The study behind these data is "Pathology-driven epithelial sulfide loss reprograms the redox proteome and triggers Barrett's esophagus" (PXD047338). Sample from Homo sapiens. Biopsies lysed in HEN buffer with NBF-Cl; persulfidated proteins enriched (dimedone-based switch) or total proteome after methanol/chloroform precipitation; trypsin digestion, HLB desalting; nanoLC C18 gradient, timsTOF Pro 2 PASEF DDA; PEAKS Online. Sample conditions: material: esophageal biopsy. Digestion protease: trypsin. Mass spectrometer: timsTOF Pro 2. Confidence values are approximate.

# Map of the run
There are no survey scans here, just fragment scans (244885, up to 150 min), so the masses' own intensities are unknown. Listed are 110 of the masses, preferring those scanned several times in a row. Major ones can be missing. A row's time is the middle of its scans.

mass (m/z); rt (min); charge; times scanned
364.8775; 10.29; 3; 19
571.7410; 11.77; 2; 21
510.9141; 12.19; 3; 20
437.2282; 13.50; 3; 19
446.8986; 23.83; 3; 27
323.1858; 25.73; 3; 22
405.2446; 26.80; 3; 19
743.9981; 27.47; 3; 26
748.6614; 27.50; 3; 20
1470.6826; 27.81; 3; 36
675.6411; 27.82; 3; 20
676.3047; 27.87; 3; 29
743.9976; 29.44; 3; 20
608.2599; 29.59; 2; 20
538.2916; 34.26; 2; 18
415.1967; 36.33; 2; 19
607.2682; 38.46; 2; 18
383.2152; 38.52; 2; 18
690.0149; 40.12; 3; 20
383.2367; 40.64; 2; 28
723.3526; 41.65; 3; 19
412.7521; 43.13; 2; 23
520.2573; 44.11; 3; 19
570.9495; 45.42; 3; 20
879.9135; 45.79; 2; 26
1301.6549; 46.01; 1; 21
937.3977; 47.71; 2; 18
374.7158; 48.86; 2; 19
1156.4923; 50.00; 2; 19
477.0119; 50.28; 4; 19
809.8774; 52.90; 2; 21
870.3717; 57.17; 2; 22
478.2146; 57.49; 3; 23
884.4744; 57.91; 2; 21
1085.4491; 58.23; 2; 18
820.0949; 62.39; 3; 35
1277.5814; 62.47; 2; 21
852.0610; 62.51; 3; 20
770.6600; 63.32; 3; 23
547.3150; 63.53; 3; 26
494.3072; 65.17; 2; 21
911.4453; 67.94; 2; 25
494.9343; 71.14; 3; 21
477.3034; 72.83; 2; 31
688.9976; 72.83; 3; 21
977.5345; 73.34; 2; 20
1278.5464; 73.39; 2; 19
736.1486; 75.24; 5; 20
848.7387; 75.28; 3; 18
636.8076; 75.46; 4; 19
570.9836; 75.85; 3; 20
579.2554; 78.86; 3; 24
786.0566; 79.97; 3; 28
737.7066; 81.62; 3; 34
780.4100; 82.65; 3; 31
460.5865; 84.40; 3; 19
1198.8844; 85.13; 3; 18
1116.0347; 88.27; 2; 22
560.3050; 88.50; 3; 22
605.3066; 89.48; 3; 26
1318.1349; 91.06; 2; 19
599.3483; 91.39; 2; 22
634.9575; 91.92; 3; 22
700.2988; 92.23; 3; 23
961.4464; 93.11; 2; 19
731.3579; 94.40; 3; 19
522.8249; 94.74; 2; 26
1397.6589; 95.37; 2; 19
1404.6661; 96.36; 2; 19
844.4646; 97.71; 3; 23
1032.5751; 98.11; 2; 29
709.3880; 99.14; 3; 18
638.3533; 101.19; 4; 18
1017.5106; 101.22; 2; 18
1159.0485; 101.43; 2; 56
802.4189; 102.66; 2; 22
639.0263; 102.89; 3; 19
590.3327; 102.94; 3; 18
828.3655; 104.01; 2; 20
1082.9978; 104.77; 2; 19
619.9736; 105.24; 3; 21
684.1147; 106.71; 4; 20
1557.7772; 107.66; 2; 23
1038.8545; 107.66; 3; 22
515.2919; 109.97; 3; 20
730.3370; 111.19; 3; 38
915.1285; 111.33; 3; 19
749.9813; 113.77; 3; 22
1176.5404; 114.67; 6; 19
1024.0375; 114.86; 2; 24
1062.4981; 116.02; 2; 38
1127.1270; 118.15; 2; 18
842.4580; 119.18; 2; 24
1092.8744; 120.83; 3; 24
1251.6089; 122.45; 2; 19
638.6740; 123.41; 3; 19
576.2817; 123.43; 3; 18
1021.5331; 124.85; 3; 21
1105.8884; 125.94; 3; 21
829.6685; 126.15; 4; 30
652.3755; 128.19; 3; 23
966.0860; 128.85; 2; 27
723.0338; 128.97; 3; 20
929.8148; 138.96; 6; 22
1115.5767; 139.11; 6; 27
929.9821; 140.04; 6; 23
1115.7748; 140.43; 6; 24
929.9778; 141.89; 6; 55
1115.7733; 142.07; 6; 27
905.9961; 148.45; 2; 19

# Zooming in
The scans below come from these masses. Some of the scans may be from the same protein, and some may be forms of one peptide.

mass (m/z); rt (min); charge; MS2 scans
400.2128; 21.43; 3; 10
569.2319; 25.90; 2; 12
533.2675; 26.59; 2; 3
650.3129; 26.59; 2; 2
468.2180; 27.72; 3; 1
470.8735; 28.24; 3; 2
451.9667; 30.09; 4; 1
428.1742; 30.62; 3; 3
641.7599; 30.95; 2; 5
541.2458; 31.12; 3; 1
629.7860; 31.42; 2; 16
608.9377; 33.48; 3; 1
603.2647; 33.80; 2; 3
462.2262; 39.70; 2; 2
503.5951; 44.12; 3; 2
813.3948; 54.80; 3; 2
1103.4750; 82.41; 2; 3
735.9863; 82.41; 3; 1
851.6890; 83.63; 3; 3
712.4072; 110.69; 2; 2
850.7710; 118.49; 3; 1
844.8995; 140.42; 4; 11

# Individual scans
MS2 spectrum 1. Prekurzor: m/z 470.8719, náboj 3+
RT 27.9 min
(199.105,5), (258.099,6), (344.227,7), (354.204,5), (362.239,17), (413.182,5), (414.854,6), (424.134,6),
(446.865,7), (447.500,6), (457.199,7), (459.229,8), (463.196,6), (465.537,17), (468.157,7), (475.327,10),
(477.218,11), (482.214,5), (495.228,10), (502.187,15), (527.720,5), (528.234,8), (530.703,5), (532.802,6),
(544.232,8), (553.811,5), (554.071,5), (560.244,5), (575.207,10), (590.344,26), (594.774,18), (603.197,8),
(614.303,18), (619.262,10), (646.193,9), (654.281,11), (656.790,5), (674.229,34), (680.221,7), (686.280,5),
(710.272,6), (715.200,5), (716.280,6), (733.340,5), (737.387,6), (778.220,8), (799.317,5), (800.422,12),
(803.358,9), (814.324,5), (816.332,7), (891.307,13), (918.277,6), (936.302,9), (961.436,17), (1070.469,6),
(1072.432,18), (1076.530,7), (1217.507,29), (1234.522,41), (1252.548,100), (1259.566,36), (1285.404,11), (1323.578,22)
Sequence: SAYQEAM[Oxidation]DISKK plus an aluminium ion in place of three protons (+23.958 Da), site not determined
Assignment confidence: strong, 90%
Annotation:
y3-H2O: 344.227
y3: 362.239
y4: 475.327
a5: 575.207
y5: 590.344
b5: 603.197
b6: 674.229
y6: 737.387
b8-H2O: 918.277
b8: 936.302
y8: 961.436
y10-H2O: 1234.522
y10: 1252.548
y11: 1323.578

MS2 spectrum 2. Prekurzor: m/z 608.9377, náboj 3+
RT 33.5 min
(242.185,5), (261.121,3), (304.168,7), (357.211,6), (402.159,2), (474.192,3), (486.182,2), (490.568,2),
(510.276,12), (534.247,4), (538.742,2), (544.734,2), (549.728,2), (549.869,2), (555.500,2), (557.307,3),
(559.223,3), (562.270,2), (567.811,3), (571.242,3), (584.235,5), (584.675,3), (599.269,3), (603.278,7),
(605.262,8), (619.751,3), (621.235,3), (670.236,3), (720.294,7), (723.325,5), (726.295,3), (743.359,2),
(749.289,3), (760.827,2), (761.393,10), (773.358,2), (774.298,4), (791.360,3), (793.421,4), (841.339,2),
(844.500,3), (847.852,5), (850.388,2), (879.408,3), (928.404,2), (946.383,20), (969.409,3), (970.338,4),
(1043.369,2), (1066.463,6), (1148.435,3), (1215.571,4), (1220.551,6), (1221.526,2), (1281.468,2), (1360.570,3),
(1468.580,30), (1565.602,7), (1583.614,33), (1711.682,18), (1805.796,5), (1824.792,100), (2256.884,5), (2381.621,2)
Sequence: IKDPDASKPEDWDER with an aluminium ion in place of three protons (+23.958 Da) (unlocalised)
Assignment confidence: strong, 90%
Annotation:
b2: 242.185
b3: 357.211
y3-NH3: 402.159
b10-NH3++: 544.734
y8++: 549.728
y14+++: 571.242
y9-H2O++: 584.235
y4: 605.262
y10-H2O++: 619.751
y5: 720.294
y12-NH3++: 726.295
y14-NH3++: 847.852
y7: 970.338
b11: 1220.551
y12: 1468.580
y13-H2O: 1565.602
y13: 1583.614
y14: 1711.682
precursor: 1824.792

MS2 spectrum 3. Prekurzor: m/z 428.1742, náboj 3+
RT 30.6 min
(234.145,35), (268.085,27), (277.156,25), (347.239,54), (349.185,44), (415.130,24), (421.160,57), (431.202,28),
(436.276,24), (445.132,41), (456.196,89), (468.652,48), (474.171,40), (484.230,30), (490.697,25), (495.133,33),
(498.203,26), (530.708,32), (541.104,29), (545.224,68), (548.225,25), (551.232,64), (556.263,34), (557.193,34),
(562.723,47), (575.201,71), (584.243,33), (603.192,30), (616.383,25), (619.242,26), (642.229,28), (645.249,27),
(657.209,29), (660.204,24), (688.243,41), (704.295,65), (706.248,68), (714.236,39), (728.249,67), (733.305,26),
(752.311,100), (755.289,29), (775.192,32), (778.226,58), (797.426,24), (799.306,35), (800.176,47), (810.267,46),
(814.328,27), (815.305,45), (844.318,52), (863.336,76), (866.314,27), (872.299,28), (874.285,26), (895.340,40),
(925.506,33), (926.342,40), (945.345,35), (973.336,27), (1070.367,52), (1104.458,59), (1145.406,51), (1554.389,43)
Sequence: no reliable match

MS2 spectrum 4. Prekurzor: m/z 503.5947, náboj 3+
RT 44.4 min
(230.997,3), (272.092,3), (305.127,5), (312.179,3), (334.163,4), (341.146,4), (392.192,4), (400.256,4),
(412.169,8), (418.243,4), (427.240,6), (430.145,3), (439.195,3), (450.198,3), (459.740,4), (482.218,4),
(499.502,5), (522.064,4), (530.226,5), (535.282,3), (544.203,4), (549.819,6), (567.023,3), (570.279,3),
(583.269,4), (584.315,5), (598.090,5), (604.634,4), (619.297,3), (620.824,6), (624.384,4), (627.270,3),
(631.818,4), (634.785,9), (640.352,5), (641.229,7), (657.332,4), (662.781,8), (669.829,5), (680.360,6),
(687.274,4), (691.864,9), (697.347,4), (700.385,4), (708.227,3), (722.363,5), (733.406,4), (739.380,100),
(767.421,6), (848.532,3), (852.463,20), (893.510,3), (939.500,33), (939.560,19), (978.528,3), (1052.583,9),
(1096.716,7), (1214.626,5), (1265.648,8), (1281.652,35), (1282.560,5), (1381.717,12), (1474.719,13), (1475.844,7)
Sequence: GLGGGDTVDSSIFRK
Assignment confidence: strong, 90%
Annotation:
b6-H2O: 439.195
y10++: 584.315
b8: 657.332
y13++: 669.829
y7: 852.463
y9: 1052.583
y12: 1281.652

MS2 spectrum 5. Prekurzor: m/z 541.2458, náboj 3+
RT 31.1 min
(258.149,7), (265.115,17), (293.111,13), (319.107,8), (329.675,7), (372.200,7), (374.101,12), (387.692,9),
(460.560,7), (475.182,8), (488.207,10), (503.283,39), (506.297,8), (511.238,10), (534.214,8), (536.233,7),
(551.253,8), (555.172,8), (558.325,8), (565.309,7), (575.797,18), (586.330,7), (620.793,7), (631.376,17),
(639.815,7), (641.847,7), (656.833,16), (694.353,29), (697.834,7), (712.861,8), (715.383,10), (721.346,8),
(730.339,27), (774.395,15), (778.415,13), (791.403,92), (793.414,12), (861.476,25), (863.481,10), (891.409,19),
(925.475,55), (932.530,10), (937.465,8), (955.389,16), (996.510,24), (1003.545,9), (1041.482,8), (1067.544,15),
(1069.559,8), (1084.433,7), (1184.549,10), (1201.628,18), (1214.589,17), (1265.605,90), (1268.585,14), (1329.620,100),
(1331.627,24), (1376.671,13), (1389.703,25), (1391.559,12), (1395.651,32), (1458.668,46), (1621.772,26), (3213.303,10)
Sequence: YEDM[Oxidation]AAFM[Oxidation]KGAVEK
Assignment confidence: very strong, 99%
Annotation:
y2-H2O: 258.149
a2: 265.115
b2: 293.111
y5: 503.283
b4: 555.172
y6: 631.376
y7: 778.415
y8-CH4SO: 861.476
y8: 925.475
y9: 996.510
y10: 1067.544
y11: 1214.589
y12: 1329.620
y13: 1458.668

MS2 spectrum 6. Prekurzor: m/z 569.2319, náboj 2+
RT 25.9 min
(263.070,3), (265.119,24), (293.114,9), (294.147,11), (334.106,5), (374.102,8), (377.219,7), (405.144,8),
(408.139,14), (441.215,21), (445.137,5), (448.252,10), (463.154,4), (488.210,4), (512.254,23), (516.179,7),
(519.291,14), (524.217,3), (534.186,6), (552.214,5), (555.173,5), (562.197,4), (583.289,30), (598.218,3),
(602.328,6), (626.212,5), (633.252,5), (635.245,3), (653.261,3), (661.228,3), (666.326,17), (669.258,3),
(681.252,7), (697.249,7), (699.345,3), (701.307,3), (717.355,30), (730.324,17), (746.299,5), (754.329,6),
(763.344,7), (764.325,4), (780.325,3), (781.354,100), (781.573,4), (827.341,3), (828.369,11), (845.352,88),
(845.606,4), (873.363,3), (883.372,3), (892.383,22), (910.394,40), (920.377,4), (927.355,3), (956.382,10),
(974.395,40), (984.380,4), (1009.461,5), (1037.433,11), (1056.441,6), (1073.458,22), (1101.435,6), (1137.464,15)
Against scan 5, this peptide measures about 484.27 Da lighter. The peaks in common include that scan's b2 and b4. Shifted by that mass: scan 5's y7 to 294.147 (y2 here), y8 to 441.215 (y3 here), y9 to 512.254 (y4 here), y10 to 583.289 (y5 here), y11 to 730.324 (y6 here).
Sequence: YEDM[Oxidation]AAFM[Oxidation]K
Assignment confidence: very strong, 99%
Annotation:
a2: 265.119
b2: 293.114
y2: 294.147
internal DM[Oxidation]A: 334.106
y3-CH4SO: 377.219
internal DM[Oxidation]AA: 405.144
b3: 408.139
y3: 441.215
y4-CH4SO: 448.252
y4: 512.254
y5-CH4SO: 519.291
b4: 555.173
y5: 583.289
a5: 598.218
b5: 626.212
b6-CH4SO: 633.252
y6-CH4SO: 666.326
a6: 669.258
b6: 697.249
y6: 730.324
y7-CH4SO: 781.354
y7-H2O: 827.341
y7: 845.352
y8-CH4SO: 910.394
b8-CH4SO: 927.355
y8-H2O: 956.382
y8: 974.395
precursor: 1137.464

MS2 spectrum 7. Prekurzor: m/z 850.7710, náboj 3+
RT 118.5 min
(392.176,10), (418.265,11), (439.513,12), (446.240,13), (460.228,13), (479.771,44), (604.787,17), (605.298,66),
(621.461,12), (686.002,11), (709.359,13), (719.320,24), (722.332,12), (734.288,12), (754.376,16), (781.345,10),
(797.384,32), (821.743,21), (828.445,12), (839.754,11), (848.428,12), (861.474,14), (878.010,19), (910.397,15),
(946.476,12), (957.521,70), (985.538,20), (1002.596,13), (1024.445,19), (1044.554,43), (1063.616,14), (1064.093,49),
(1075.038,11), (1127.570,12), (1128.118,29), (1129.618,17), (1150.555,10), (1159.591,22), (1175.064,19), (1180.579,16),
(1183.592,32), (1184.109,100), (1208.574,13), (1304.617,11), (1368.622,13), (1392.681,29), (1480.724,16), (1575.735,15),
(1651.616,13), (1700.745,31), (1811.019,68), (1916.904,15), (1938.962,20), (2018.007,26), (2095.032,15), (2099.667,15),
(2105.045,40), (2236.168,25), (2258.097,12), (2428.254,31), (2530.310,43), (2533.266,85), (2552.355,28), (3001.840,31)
Sequence: ALNFSVFHYEIANSPEEAISLAK
Assignment confidence: strong, 90%
Annotation:
y4: 418.265
b4: 446.240
b10++: 604.787
b14++: 797.384
y9: 957.521
y10: 1044.554
y21-NH3++: 1175.064
a10: 1180.579
y21++: 1183.592
b10: 1208.574
b11-NH3: 1304.617
b12: 1392.681
b14-H2O: 1575.735
y18: 2018.007
y19: 2105.045

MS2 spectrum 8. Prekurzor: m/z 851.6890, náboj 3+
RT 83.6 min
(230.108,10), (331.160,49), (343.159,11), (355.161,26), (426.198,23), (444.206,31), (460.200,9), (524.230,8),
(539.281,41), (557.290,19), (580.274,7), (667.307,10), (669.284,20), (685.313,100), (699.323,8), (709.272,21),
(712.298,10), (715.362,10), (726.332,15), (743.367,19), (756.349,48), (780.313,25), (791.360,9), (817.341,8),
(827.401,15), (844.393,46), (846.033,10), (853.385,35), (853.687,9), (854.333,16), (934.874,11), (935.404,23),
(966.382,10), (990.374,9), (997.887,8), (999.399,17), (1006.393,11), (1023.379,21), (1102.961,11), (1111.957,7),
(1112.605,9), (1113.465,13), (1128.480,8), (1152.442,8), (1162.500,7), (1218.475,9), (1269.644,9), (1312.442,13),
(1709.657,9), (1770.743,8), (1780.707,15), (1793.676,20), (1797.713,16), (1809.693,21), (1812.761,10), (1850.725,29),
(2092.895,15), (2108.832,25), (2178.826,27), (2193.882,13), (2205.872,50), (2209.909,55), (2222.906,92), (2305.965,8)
Sequence: DNLTLWTADNAGEEGGEAPQEPQS and an aluminium ion in place of three protons (+23.958 Da), position not fixed by the fragments
Assignment confidence: strong, 90%
Annotation:
y3: 331.160
b3: 343.159
internal PQE: 355.161
b4-H2O: 426.198
b4: 444.206
y4: 460.200
b5-H2O: 539.281
b5: 557.290
internal PQEPQ: 580.274
y6-H2O: 667.307
y6: 685.313
b6-NH3: 726.332
b6: 743.367
y7: 756.349
b7-NH3: 827.401
y9: 966.382
y10: 1023.379
y11: 1152.442
y17: 1709.657
b17-NH3: 1780.707
y18-NH3: 1793.676
b17: 1797.713
b18-H2O: 1850.725
y21-NH3: 2193.882
b21-NH3: 2205.872
b21: 2222.906
y22-H2O: 2305.965

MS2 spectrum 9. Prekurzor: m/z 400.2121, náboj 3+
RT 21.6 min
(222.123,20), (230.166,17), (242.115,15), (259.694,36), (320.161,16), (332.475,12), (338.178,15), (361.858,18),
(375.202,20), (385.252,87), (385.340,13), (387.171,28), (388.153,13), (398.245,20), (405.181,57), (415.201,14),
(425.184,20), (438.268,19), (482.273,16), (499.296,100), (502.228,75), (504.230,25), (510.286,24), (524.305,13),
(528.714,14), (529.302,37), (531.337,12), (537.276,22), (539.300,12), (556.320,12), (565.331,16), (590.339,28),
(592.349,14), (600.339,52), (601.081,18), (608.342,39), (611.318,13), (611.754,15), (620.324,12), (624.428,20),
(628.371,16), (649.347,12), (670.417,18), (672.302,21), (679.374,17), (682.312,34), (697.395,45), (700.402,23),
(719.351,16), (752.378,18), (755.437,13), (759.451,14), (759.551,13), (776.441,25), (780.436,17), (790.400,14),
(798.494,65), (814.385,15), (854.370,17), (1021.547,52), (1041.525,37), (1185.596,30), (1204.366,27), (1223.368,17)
Sequence: KEM[Oxidation]PPTNPIR
Assignment confidence: very strong, 99%
Annotation:
y3: 385.252
b3-H2O: 387.171
b3-NH3: 388.153
b3: 405.181
y4-NH3: 482.273
y4: 499.296
b4: 502.228
y5: 600.339
y6-H2O: 679.374
b6-H2O: 682.312
y6: 697.395
y7-H2O: 776.441
b7: 814.385

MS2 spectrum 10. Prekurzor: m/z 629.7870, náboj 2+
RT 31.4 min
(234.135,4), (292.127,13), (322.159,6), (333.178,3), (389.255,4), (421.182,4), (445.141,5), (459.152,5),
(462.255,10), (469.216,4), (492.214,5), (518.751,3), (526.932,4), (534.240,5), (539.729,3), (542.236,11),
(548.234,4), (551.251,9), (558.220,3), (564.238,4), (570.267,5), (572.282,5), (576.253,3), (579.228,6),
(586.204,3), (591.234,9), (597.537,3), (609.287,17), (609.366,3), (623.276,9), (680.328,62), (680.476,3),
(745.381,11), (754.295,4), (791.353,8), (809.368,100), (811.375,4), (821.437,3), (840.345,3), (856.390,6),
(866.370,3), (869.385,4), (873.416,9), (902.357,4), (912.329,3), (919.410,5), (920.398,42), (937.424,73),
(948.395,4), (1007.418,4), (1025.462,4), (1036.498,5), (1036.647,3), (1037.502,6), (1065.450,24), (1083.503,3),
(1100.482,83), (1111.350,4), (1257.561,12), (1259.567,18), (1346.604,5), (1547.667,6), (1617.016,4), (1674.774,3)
Sequence: SAYQEAM[Oxidation]DISK
Assignment confidence: very strong, 99%
Annotation:
internal YQ: 292.127
y4: 462.255
y8++: 469.216
y9-NH3++: 542.236
b5: 579.228
y5: 609.287
y6: 680.328
y7-H2O: 791.353
y7: 809.368
b8: 912.329
y8-H2O: 919.410
y8-NH3: 920.398
y8: 937.424
b9-H2O: 1007.418
y9: 1100.482

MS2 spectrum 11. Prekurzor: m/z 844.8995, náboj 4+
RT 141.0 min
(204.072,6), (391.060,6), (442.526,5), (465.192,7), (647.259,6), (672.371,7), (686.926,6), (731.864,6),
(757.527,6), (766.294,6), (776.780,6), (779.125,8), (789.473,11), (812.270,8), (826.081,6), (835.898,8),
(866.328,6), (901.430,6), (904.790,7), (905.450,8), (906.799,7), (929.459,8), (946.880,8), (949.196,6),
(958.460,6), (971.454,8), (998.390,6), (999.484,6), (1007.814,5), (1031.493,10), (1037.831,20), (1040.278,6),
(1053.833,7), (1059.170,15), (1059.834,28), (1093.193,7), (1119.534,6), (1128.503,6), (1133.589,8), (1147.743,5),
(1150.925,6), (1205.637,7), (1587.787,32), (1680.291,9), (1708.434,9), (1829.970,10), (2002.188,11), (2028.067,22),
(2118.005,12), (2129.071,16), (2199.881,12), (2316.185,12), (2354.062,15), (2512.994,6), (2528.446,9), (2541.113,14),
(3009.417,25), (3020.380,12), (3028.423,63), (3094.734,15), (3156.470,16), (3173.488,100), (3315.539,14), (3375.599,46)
Sequence: TTFDEAM[Oxidation]ADLHTLSEDSYKDSTLIM[Oxidation]QLLR
Assignment confidence: strong, 90%
Annotation:
b4: 465.192
b6-H2O: 647.259
y6: 789.473
y23+++: 904.790
y15-H2O++: 905.450
y25+++: 971.454
b9: 998.390
y19++: 1133.589
y10: 1205.637
y27++: 1587.787
y17: 2028.067
y18: 2129.071
y26-H2O: 3009.417
y27-H2O: 3156.470

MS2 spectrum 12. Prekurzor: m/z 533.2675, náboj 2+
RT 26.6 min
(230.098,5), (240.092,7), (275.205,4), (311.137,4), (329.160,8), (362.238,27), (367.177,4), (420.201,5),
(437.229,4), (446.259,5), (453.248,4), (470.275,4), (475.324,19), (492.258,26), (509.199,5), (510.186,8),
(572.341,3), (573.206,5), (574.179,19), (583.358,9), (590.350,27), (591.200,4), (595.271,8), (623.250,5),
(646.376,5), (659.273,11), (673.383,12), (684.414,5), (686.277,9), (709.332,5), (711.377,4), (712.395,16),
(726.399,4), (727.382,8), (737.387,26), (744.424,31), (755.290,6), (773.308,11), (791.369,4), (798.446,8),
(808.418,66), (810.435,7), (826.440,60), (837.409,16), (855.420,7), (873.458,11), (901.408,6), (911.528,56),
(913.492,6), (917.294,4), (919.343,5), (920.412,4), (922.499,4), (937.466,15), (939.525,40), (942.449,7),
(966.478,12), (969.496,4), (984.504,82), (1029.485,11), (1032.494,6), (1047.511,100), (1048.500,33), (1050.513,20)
Against scan 1, this peptide measures about 345.07 Da lighter. Shared peaks include scan 1's y3, y4, y5 and y6.
Sequence: QEAM[Oxidation]DISKK
Assignment confidence: very strong, 99%
Annotation:
y2: 275.205
b3-H2O: 311.137
y3: 362.238
y4: 475.324
y5-H2O: 572.341
b5-H2O: 573.206
b5-NH3: 574.179
y5: 590.350
b5: 591.200
y6-CH4SO: 673.383
b6-H2O: 686.277
y6: 737.387
y7-CH4SO: 744.424
b7-H2O: 773.308
y7: 808.418
b8-CH4SO: 855.420
b8-H2O: 901.408
y8: 937.466

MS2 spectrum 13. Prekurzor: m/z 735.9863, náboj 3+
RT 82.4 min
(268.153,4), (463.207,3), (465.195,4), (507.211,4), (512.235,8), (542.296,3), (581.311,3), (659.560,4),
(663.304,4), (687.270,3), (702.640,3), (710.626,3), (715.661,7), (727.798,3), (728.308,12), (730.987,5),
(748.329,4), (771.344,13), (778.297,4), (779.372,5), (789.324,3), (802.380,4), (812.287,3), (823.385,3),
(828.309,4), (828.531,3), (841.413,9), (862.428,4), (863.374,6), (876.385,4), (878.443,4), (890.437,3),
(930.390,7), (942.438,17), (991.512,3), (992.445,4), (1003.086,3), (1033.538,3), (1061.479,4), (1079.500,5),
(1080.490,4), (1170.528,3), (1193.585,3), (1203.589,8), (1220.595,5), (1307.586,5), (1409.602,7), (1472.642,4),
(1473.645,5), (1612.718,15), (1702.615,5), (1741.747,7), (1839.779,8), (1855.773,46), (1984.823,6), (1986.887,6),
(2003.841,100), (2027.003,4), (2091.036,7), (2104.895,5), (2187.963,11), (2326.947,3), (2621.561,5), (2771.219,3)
Sequence: TTFDEAM[Dioxidation]ADLHTLSEDSYK
Assignment confidence: strong, 90%
Annotation:
y8-NH3++: 463.207
b4: 465.195
y4: 512.235
y6: 728.308
y13++: 771.344
y7-H2O: 823.385
b7: 828.309
y8: 942.438
y9-H2O: 1061.479
y9: 1079.500
y11: 1307.586
y14: 1612.718
y15: 1741.747
y16-NH3: 1839.779
y17: 2003.841
y18: 2104.895

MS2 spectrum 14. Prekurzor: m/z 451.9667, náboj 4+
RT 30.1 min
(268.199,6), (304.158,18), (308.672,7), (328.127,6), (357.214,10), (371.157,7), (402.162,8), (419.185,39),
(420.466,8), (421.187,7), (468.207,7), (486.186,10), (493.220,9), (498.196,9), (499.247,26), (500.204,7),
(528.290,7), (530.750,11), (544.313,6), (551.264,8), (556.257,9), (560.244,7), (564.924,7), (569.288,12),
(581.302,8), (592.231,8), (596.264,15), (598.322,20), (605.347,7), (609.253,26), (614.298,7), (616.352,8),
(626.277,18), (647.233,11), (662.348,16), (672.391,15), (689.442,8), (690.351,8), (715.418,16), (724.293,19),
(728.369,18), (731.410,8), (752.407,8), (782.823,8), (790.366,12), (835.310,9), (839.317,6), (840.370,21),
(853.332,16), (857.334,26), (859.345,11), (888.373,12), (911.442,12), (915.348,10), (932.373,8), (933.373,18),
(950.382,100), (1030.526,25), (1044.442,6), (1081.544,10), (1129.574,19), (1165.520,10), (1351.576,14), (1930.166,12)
Sequence: IKDPDASKPEDW[Trp->Kynurenin]DER
Assignment confidence: strong, 90%
Annotation:
y2: 304.158
b3: 357.214
internal PDAS: 371.157
y3-NH3: 402.162
y3: 419.185
internal PDASK: 499.247
b5: 569.288
y4-NH3: 592.231
y4: 609.253
internal PEDW[Trp->Kynurenin]D: 647.233
y5: 724.293
y6-H2O: 835.310
y6: 853.332
y7-H2O: 932.373
y7-NH3: 933.373
y7: 950.382
b10: 1081.544
y9: 1165.520
y11: 1351.576

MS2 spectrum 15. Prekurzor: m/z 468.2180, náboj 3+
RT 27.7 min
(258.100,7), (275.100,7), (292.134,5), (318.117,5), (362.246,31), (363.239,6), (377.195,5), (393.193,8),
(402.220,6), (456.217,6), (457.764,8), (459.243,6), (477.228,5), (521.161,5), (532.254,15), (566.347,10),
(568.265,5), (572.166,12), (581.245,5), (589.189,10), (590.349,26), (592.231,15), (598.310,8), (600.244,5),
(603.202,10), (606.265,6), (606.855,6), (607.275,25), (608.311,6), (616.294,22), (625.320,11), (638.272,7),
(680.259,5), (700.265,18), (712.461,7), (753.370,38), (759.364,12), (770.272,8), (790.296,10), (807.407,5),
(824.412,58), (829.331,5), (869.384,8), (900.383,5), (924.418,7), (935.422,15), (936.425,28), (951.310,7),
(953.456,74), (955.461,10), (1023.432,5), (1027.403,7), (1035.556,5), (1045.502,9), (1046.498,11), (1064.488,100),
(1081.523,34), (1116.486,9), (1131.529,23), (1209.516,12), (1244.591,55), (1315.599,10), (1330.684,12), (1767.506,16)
Compared with scan 1, this peptide measures about 7.96 Da lighter. Recurring here: that scan's y3 and y5. Moved by the same mass: scan 1's y8 to 953.456, y10 to 1244.591, y11 to 1315.599.
Sequence: SAYQEAM[Dioxidation]DISKK
Assignment confidence: strong, 90%
Annotation:
y3: 362.246
y6++: 377.195
y8++: 477.228
y9-H2O++: 532.254
y5: 590.349
y6: 753.370
y7-NH3: 807.407
y7: 824.412
y8-NH3: 936.425
y8: 953.456
y9-NH3: 1064.488
y9: 1081.523
y10: 1244.591
y11: 1315.599

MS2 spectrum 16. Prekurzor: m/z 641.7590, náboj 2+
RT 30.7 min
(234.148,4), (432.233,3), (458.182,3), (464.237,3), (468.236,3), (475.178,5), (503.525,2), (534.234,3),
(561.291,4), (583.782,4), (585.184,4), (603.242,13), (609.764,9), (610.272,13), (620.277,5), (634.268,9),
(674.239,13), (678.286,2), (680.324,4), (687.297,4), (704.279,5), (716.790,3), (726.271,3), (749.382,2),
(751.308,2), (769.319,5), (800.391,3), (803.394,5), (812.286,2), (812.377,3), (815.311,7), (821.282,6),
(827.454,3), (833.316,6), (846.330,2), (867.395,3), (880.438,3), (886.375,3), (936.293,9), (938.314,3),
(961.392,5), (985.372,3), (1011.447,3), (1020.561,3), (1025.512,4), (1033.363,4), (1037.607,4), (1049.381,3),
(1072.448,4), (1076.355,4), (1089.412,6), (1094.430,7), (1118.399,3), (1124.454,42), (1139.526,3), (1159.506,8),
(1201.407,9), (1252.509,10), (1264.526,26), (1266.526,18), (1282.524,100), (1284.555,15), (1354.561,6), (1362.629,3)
Against scan 10, the neutral mass is about 23.94 Da heavier. Shared peaks include scan 10's y6. Shifted by that mass: scan 10's b8 to 936.293, y7 to 833.316.
Sequence: SAYQEAM[Oxidation]DISK, carrying an aluminium ion in place of three protons (+23.958 Da) at an undetermined site
Assignment confidence: strong, 90%
Annotation:
y2: 234.148
b5-H2O: 585.184
precursor-CH4SO++: 609.764
b6: 674.239
y6: 680.324
y7-H2O: 815.311
b7: 821.282
y7: 833.316
b8: 936.293
y8: 961.392
b9: 1049.381
b10-H2O: 1118.399
y9: 1124.454
precursor: 1282.524

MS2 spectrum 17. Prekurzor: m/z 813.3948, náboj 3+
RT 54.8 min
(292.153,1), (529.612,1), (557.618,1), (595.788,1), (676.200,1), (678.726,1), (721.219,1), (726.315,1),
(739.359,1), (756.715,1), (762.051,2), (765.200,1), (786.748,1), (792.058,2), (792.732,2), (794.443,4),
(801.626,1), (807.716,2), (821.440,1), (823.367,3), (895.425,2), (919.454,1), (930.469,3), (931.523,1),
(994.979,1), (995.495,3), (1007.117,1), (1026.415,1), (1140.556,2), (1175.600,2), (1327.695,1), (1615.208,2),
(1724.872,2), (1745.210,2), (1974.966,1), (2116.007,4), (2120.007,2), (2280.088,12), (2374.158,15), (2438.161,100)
Sequence: SAYQEAM[Oxidation]DISKKEM[Oxidation]PPTNPIR
Assignment confidence: strong, 90%
Annotation:
precursor-CH4SO+++: 792.058
y7: 794.443
precursor-NH3+++: 807.716
y14++: 821.440
y16++: 930.469
y17++: 994.979
y19++: 1140.556
y19: 2280.088
precursor: 2438.161

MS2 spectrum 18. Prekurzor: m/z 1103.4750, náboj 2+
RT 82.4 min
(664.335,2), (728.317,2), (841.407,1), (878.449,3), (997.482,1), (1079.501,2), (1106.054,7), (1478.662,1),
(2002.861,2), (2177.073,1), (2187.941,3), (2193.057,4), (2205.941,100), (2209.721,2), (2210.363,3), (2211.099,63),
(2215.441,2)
Sequence: TTFDEAM[Dioxidation]ADLHTLSEDSYK
Assignment confidence: very weak, 35%
Lower-ranked matches: other - moderate, 65%
Annotation:
y6: 728.317
y7: 841.407
y9: 1079.501
b13: 1478.662
precursor: 2205.941

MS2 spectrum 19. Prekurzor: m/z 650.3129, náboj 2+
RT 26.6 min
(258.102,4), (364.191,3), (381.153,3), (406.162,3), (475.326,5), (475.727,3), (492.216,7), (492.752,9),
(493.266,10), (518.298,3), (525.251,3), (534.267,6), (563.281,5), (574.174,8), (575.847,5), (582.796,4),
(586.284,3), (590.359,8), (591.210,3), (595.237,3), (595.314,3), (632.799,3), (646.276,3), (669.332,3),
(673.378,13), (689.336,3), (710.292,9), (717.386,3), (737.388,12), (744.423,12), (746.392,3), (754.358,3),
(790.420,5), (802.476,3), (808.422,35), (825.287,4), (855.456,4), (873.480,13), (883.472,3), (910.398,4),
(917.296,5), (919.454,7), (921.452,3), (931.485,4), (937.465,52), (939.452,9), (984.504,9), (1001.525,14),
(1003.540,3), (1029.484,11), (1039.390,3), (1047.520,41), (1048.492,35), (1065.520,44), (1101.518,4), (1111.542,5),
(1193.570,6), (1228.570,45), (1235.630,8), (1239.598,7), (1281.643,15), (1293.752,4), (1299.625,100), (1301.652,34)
Against scan 12, the neutral mass is about 234.09 Da heavier. Shared peaks include scan 12's y4, y5, y6, y7 and y8.
Sequence: AYQEAM[Oxidation]DISKK
Assignment confidence: very strong, 99%
Annotation:
y4: 475.326
b4: 492.216
y5: 590.359
b6: 710.292
y6: 737.388
y7-CH4SO: 744.423
y7-H2O: 790.420
y7: 808.422
y8-H2O: 919.454
y8: 937.465
y9-CH4SO: 1001.525
y9-H2O: 1047.520
y9-NH3: 1048.492
y9: 1065.520
y10: 1228.570
precursor: 1299.625

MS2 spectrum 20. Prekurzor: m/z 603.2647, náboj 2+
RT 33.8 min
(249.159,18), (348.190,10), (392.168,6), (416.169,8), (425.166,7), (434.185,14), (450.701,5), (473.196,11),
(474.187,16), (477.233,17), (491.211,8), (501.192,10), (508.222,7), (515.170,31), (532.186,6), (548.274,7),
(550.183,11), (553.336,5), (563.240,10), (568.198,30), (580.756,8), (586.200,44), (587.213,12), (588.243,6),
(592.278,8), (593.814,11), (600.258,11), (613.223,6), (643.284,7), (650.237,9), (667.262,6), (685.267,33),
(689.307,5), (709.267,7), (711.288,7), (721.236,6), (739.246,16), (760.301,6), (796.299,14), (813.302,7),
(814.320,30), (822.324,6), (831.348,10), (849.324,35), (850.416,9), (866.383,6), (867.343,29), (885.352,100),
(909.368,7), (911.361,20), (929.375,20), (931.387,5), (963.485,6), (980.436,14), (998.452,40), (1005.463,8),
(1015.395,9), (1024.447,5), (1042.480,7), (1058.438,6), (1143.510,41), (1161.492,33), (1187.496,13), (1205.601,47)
Sequence: YLAEVATGDDK + an aluminium ion in place of three protons (+23.958 Da) (site open)
Assignment confidence: weak, 40%
Lower-ranked matches: other - weak, 60%
Annotation:
a2: 249.159
b3: 348.190
y4: 434.185
a4: 473.196
b4: 501.192
b5: 600.258
y9-H2O: 911.361
y9: 929.375
y10-H2O: 1024.447

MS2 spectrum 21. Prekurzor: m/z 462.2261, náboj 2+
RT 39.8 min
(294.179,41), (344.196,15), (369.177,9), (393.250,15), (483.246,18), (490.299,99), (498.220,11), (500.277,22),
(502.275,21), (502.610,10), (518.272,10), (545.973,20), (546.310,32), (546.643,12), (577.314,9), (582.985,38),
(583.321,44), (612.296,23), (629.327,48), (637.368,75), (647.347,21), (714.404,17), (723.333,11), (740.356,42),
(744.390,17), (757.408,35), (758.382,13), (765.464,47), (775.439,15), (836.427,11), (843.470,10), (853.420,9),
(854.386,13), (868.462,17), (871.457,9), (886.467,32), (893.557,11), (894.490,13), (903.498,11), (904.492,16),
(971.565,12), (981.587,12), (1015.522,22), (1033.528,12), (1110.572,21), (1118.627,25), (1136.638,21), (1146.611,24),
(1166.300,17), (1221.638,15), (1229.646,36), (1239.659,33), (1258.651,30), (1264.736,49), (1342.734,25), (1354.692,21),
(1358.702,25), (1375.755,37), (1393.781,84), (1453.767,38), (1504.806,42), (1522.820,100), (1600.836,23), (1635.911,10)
Sequence: SIGQDEFK
Assignment confidence: weak, 55%
Lower-ranked matches: other - weak, 45%
Annotation:
y2: 294.179
b4-NH3: 369.177
y6: 723.333
y7: 836.427

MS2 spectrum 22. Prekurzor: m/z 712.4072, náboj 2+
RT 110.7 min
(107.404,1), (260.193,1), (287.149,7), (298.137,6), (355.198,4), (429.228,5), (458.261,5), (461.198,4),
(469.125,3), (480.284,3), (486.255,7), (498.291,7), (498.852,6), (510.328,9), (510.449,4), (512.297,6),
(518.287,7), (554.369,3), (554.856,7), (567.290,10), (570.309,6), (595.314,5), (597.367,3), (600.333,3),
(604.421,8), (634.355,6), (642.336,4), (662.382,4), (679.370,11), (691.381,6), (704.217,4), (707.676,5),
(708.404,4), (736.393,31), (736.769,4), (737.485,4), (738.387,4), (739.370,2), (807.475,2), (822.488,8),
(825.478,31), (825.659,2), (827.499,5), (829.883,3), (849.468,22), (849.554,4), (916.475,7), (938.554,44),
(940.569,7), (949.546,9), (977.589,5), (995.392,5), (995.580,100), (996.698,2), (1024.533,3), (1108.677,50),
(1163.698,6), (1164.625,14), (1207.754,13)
Sequence: DTVLGLLDSHLIK
Assignment confidence: very strong, 99%
Annotation:
y2: 260.193
b3-H2O: 298.137
b4: 429.228
b5: 486.255
y9++: 498.291
y4: 510.328
y5: 597.367
y7-H2O: 807.475
y7: 825.478
y8: 938.554
y9-H2O: 977.589
y9: 995.580
y10: 1108.677
b11: 1164.625
y11: 1207.754

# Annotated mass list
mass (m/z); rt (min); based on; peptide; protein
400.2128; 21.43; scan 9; KEM[Oxidation]PPTNPIR; SFN
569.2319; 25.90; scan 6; YEDM[Oxidation]AAFM[Oxidation]K; SFN
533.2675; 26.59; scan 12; QEAM[Oxidation]DISKK; SFN
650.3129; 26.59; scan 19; AYQEAM[Oxidation]DISKK; SFN
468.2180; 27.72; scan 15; SAYQEAM[Dioxidation]DISKK; SFN
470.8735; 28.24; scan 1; SAYQEAM[Oxidation]DISKK plus an aluminium ion in place of three protons (+23.958 Da), site not determined; SFN
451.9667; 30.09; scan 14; IKDPDASKPEDW[Trp->Kynurenin]DER; CALR
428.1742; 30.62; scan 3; unassigned; -
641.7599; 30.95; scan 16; SAYQEAM[Oxidation]DISK and an aluminium ion in place of three protons (+23.958 Da), position not fixed by the fragments; SFN
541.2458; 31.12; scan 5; YEDM[Oxidation]AAFM[Oxidation]KGAVEK; SFN
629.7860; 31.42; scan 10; SAYQEAM[Oxidation]DISK; SFN
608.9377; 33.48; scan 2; IKDPDASKPEDWDER, carrying an aluminium ion in place of three protons (+23.958 Da) at an undetermined site; CALR
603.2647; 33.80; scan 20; YLAEVATGDDK with an aluminium ion in place of three protons (+23.958 Da); the site is not settled (only a guess); SFN, if the peptide is right
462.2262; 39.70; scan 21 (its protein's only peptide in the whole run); SIGQDEFK (uncertain); MICU3, if the peptide is right (rests on one peptide)
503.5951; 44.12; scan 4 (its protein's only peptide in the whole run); GLGGGDTVDSSIFRK; SIPA1L3 (rests on one peptide)
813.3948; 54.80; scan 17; SAYQEAM[Oxidation]DISKKEM[Oxidation]PPTNPIR; SFN
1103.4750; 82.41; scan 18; TTFDEAM[Dioxidation]ADLHTLSEDSYK (only a guess); SFN, if the peptide is right
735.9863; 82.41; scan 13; TTFDEAM[Dioxidation]ADLHTLSEDSYK; SFN
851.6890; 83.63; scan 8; DNLTLWTADNAGEEGGEAPQEPQS with an aluminium ion in place of three protons (+23.958 Da); the site is not settled; SFN
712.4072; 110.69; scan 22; DTVLGLLDSHLIK; SFN
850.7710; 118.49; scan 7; ALNFSVFHYEIANSPEEAISLAK; SFN
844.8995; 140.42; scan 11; TTFDEAM[Oxidation]ADLHTLSEDSYKDSTLIM[Oxidation]QLLR; SFN

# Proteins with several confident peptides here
- Scans 1, 5, 6, 7, 8, 9, 10, 11, 12, 13, 15, 16, 17, 19 and 22: 13 peptides of 14-3-3 protein sigma (SFN, P31947). These scans cover residues 19-32, 97-109, 149-169 and 173-248 of its 248 residues. Scans 18 and 20 may belong here too.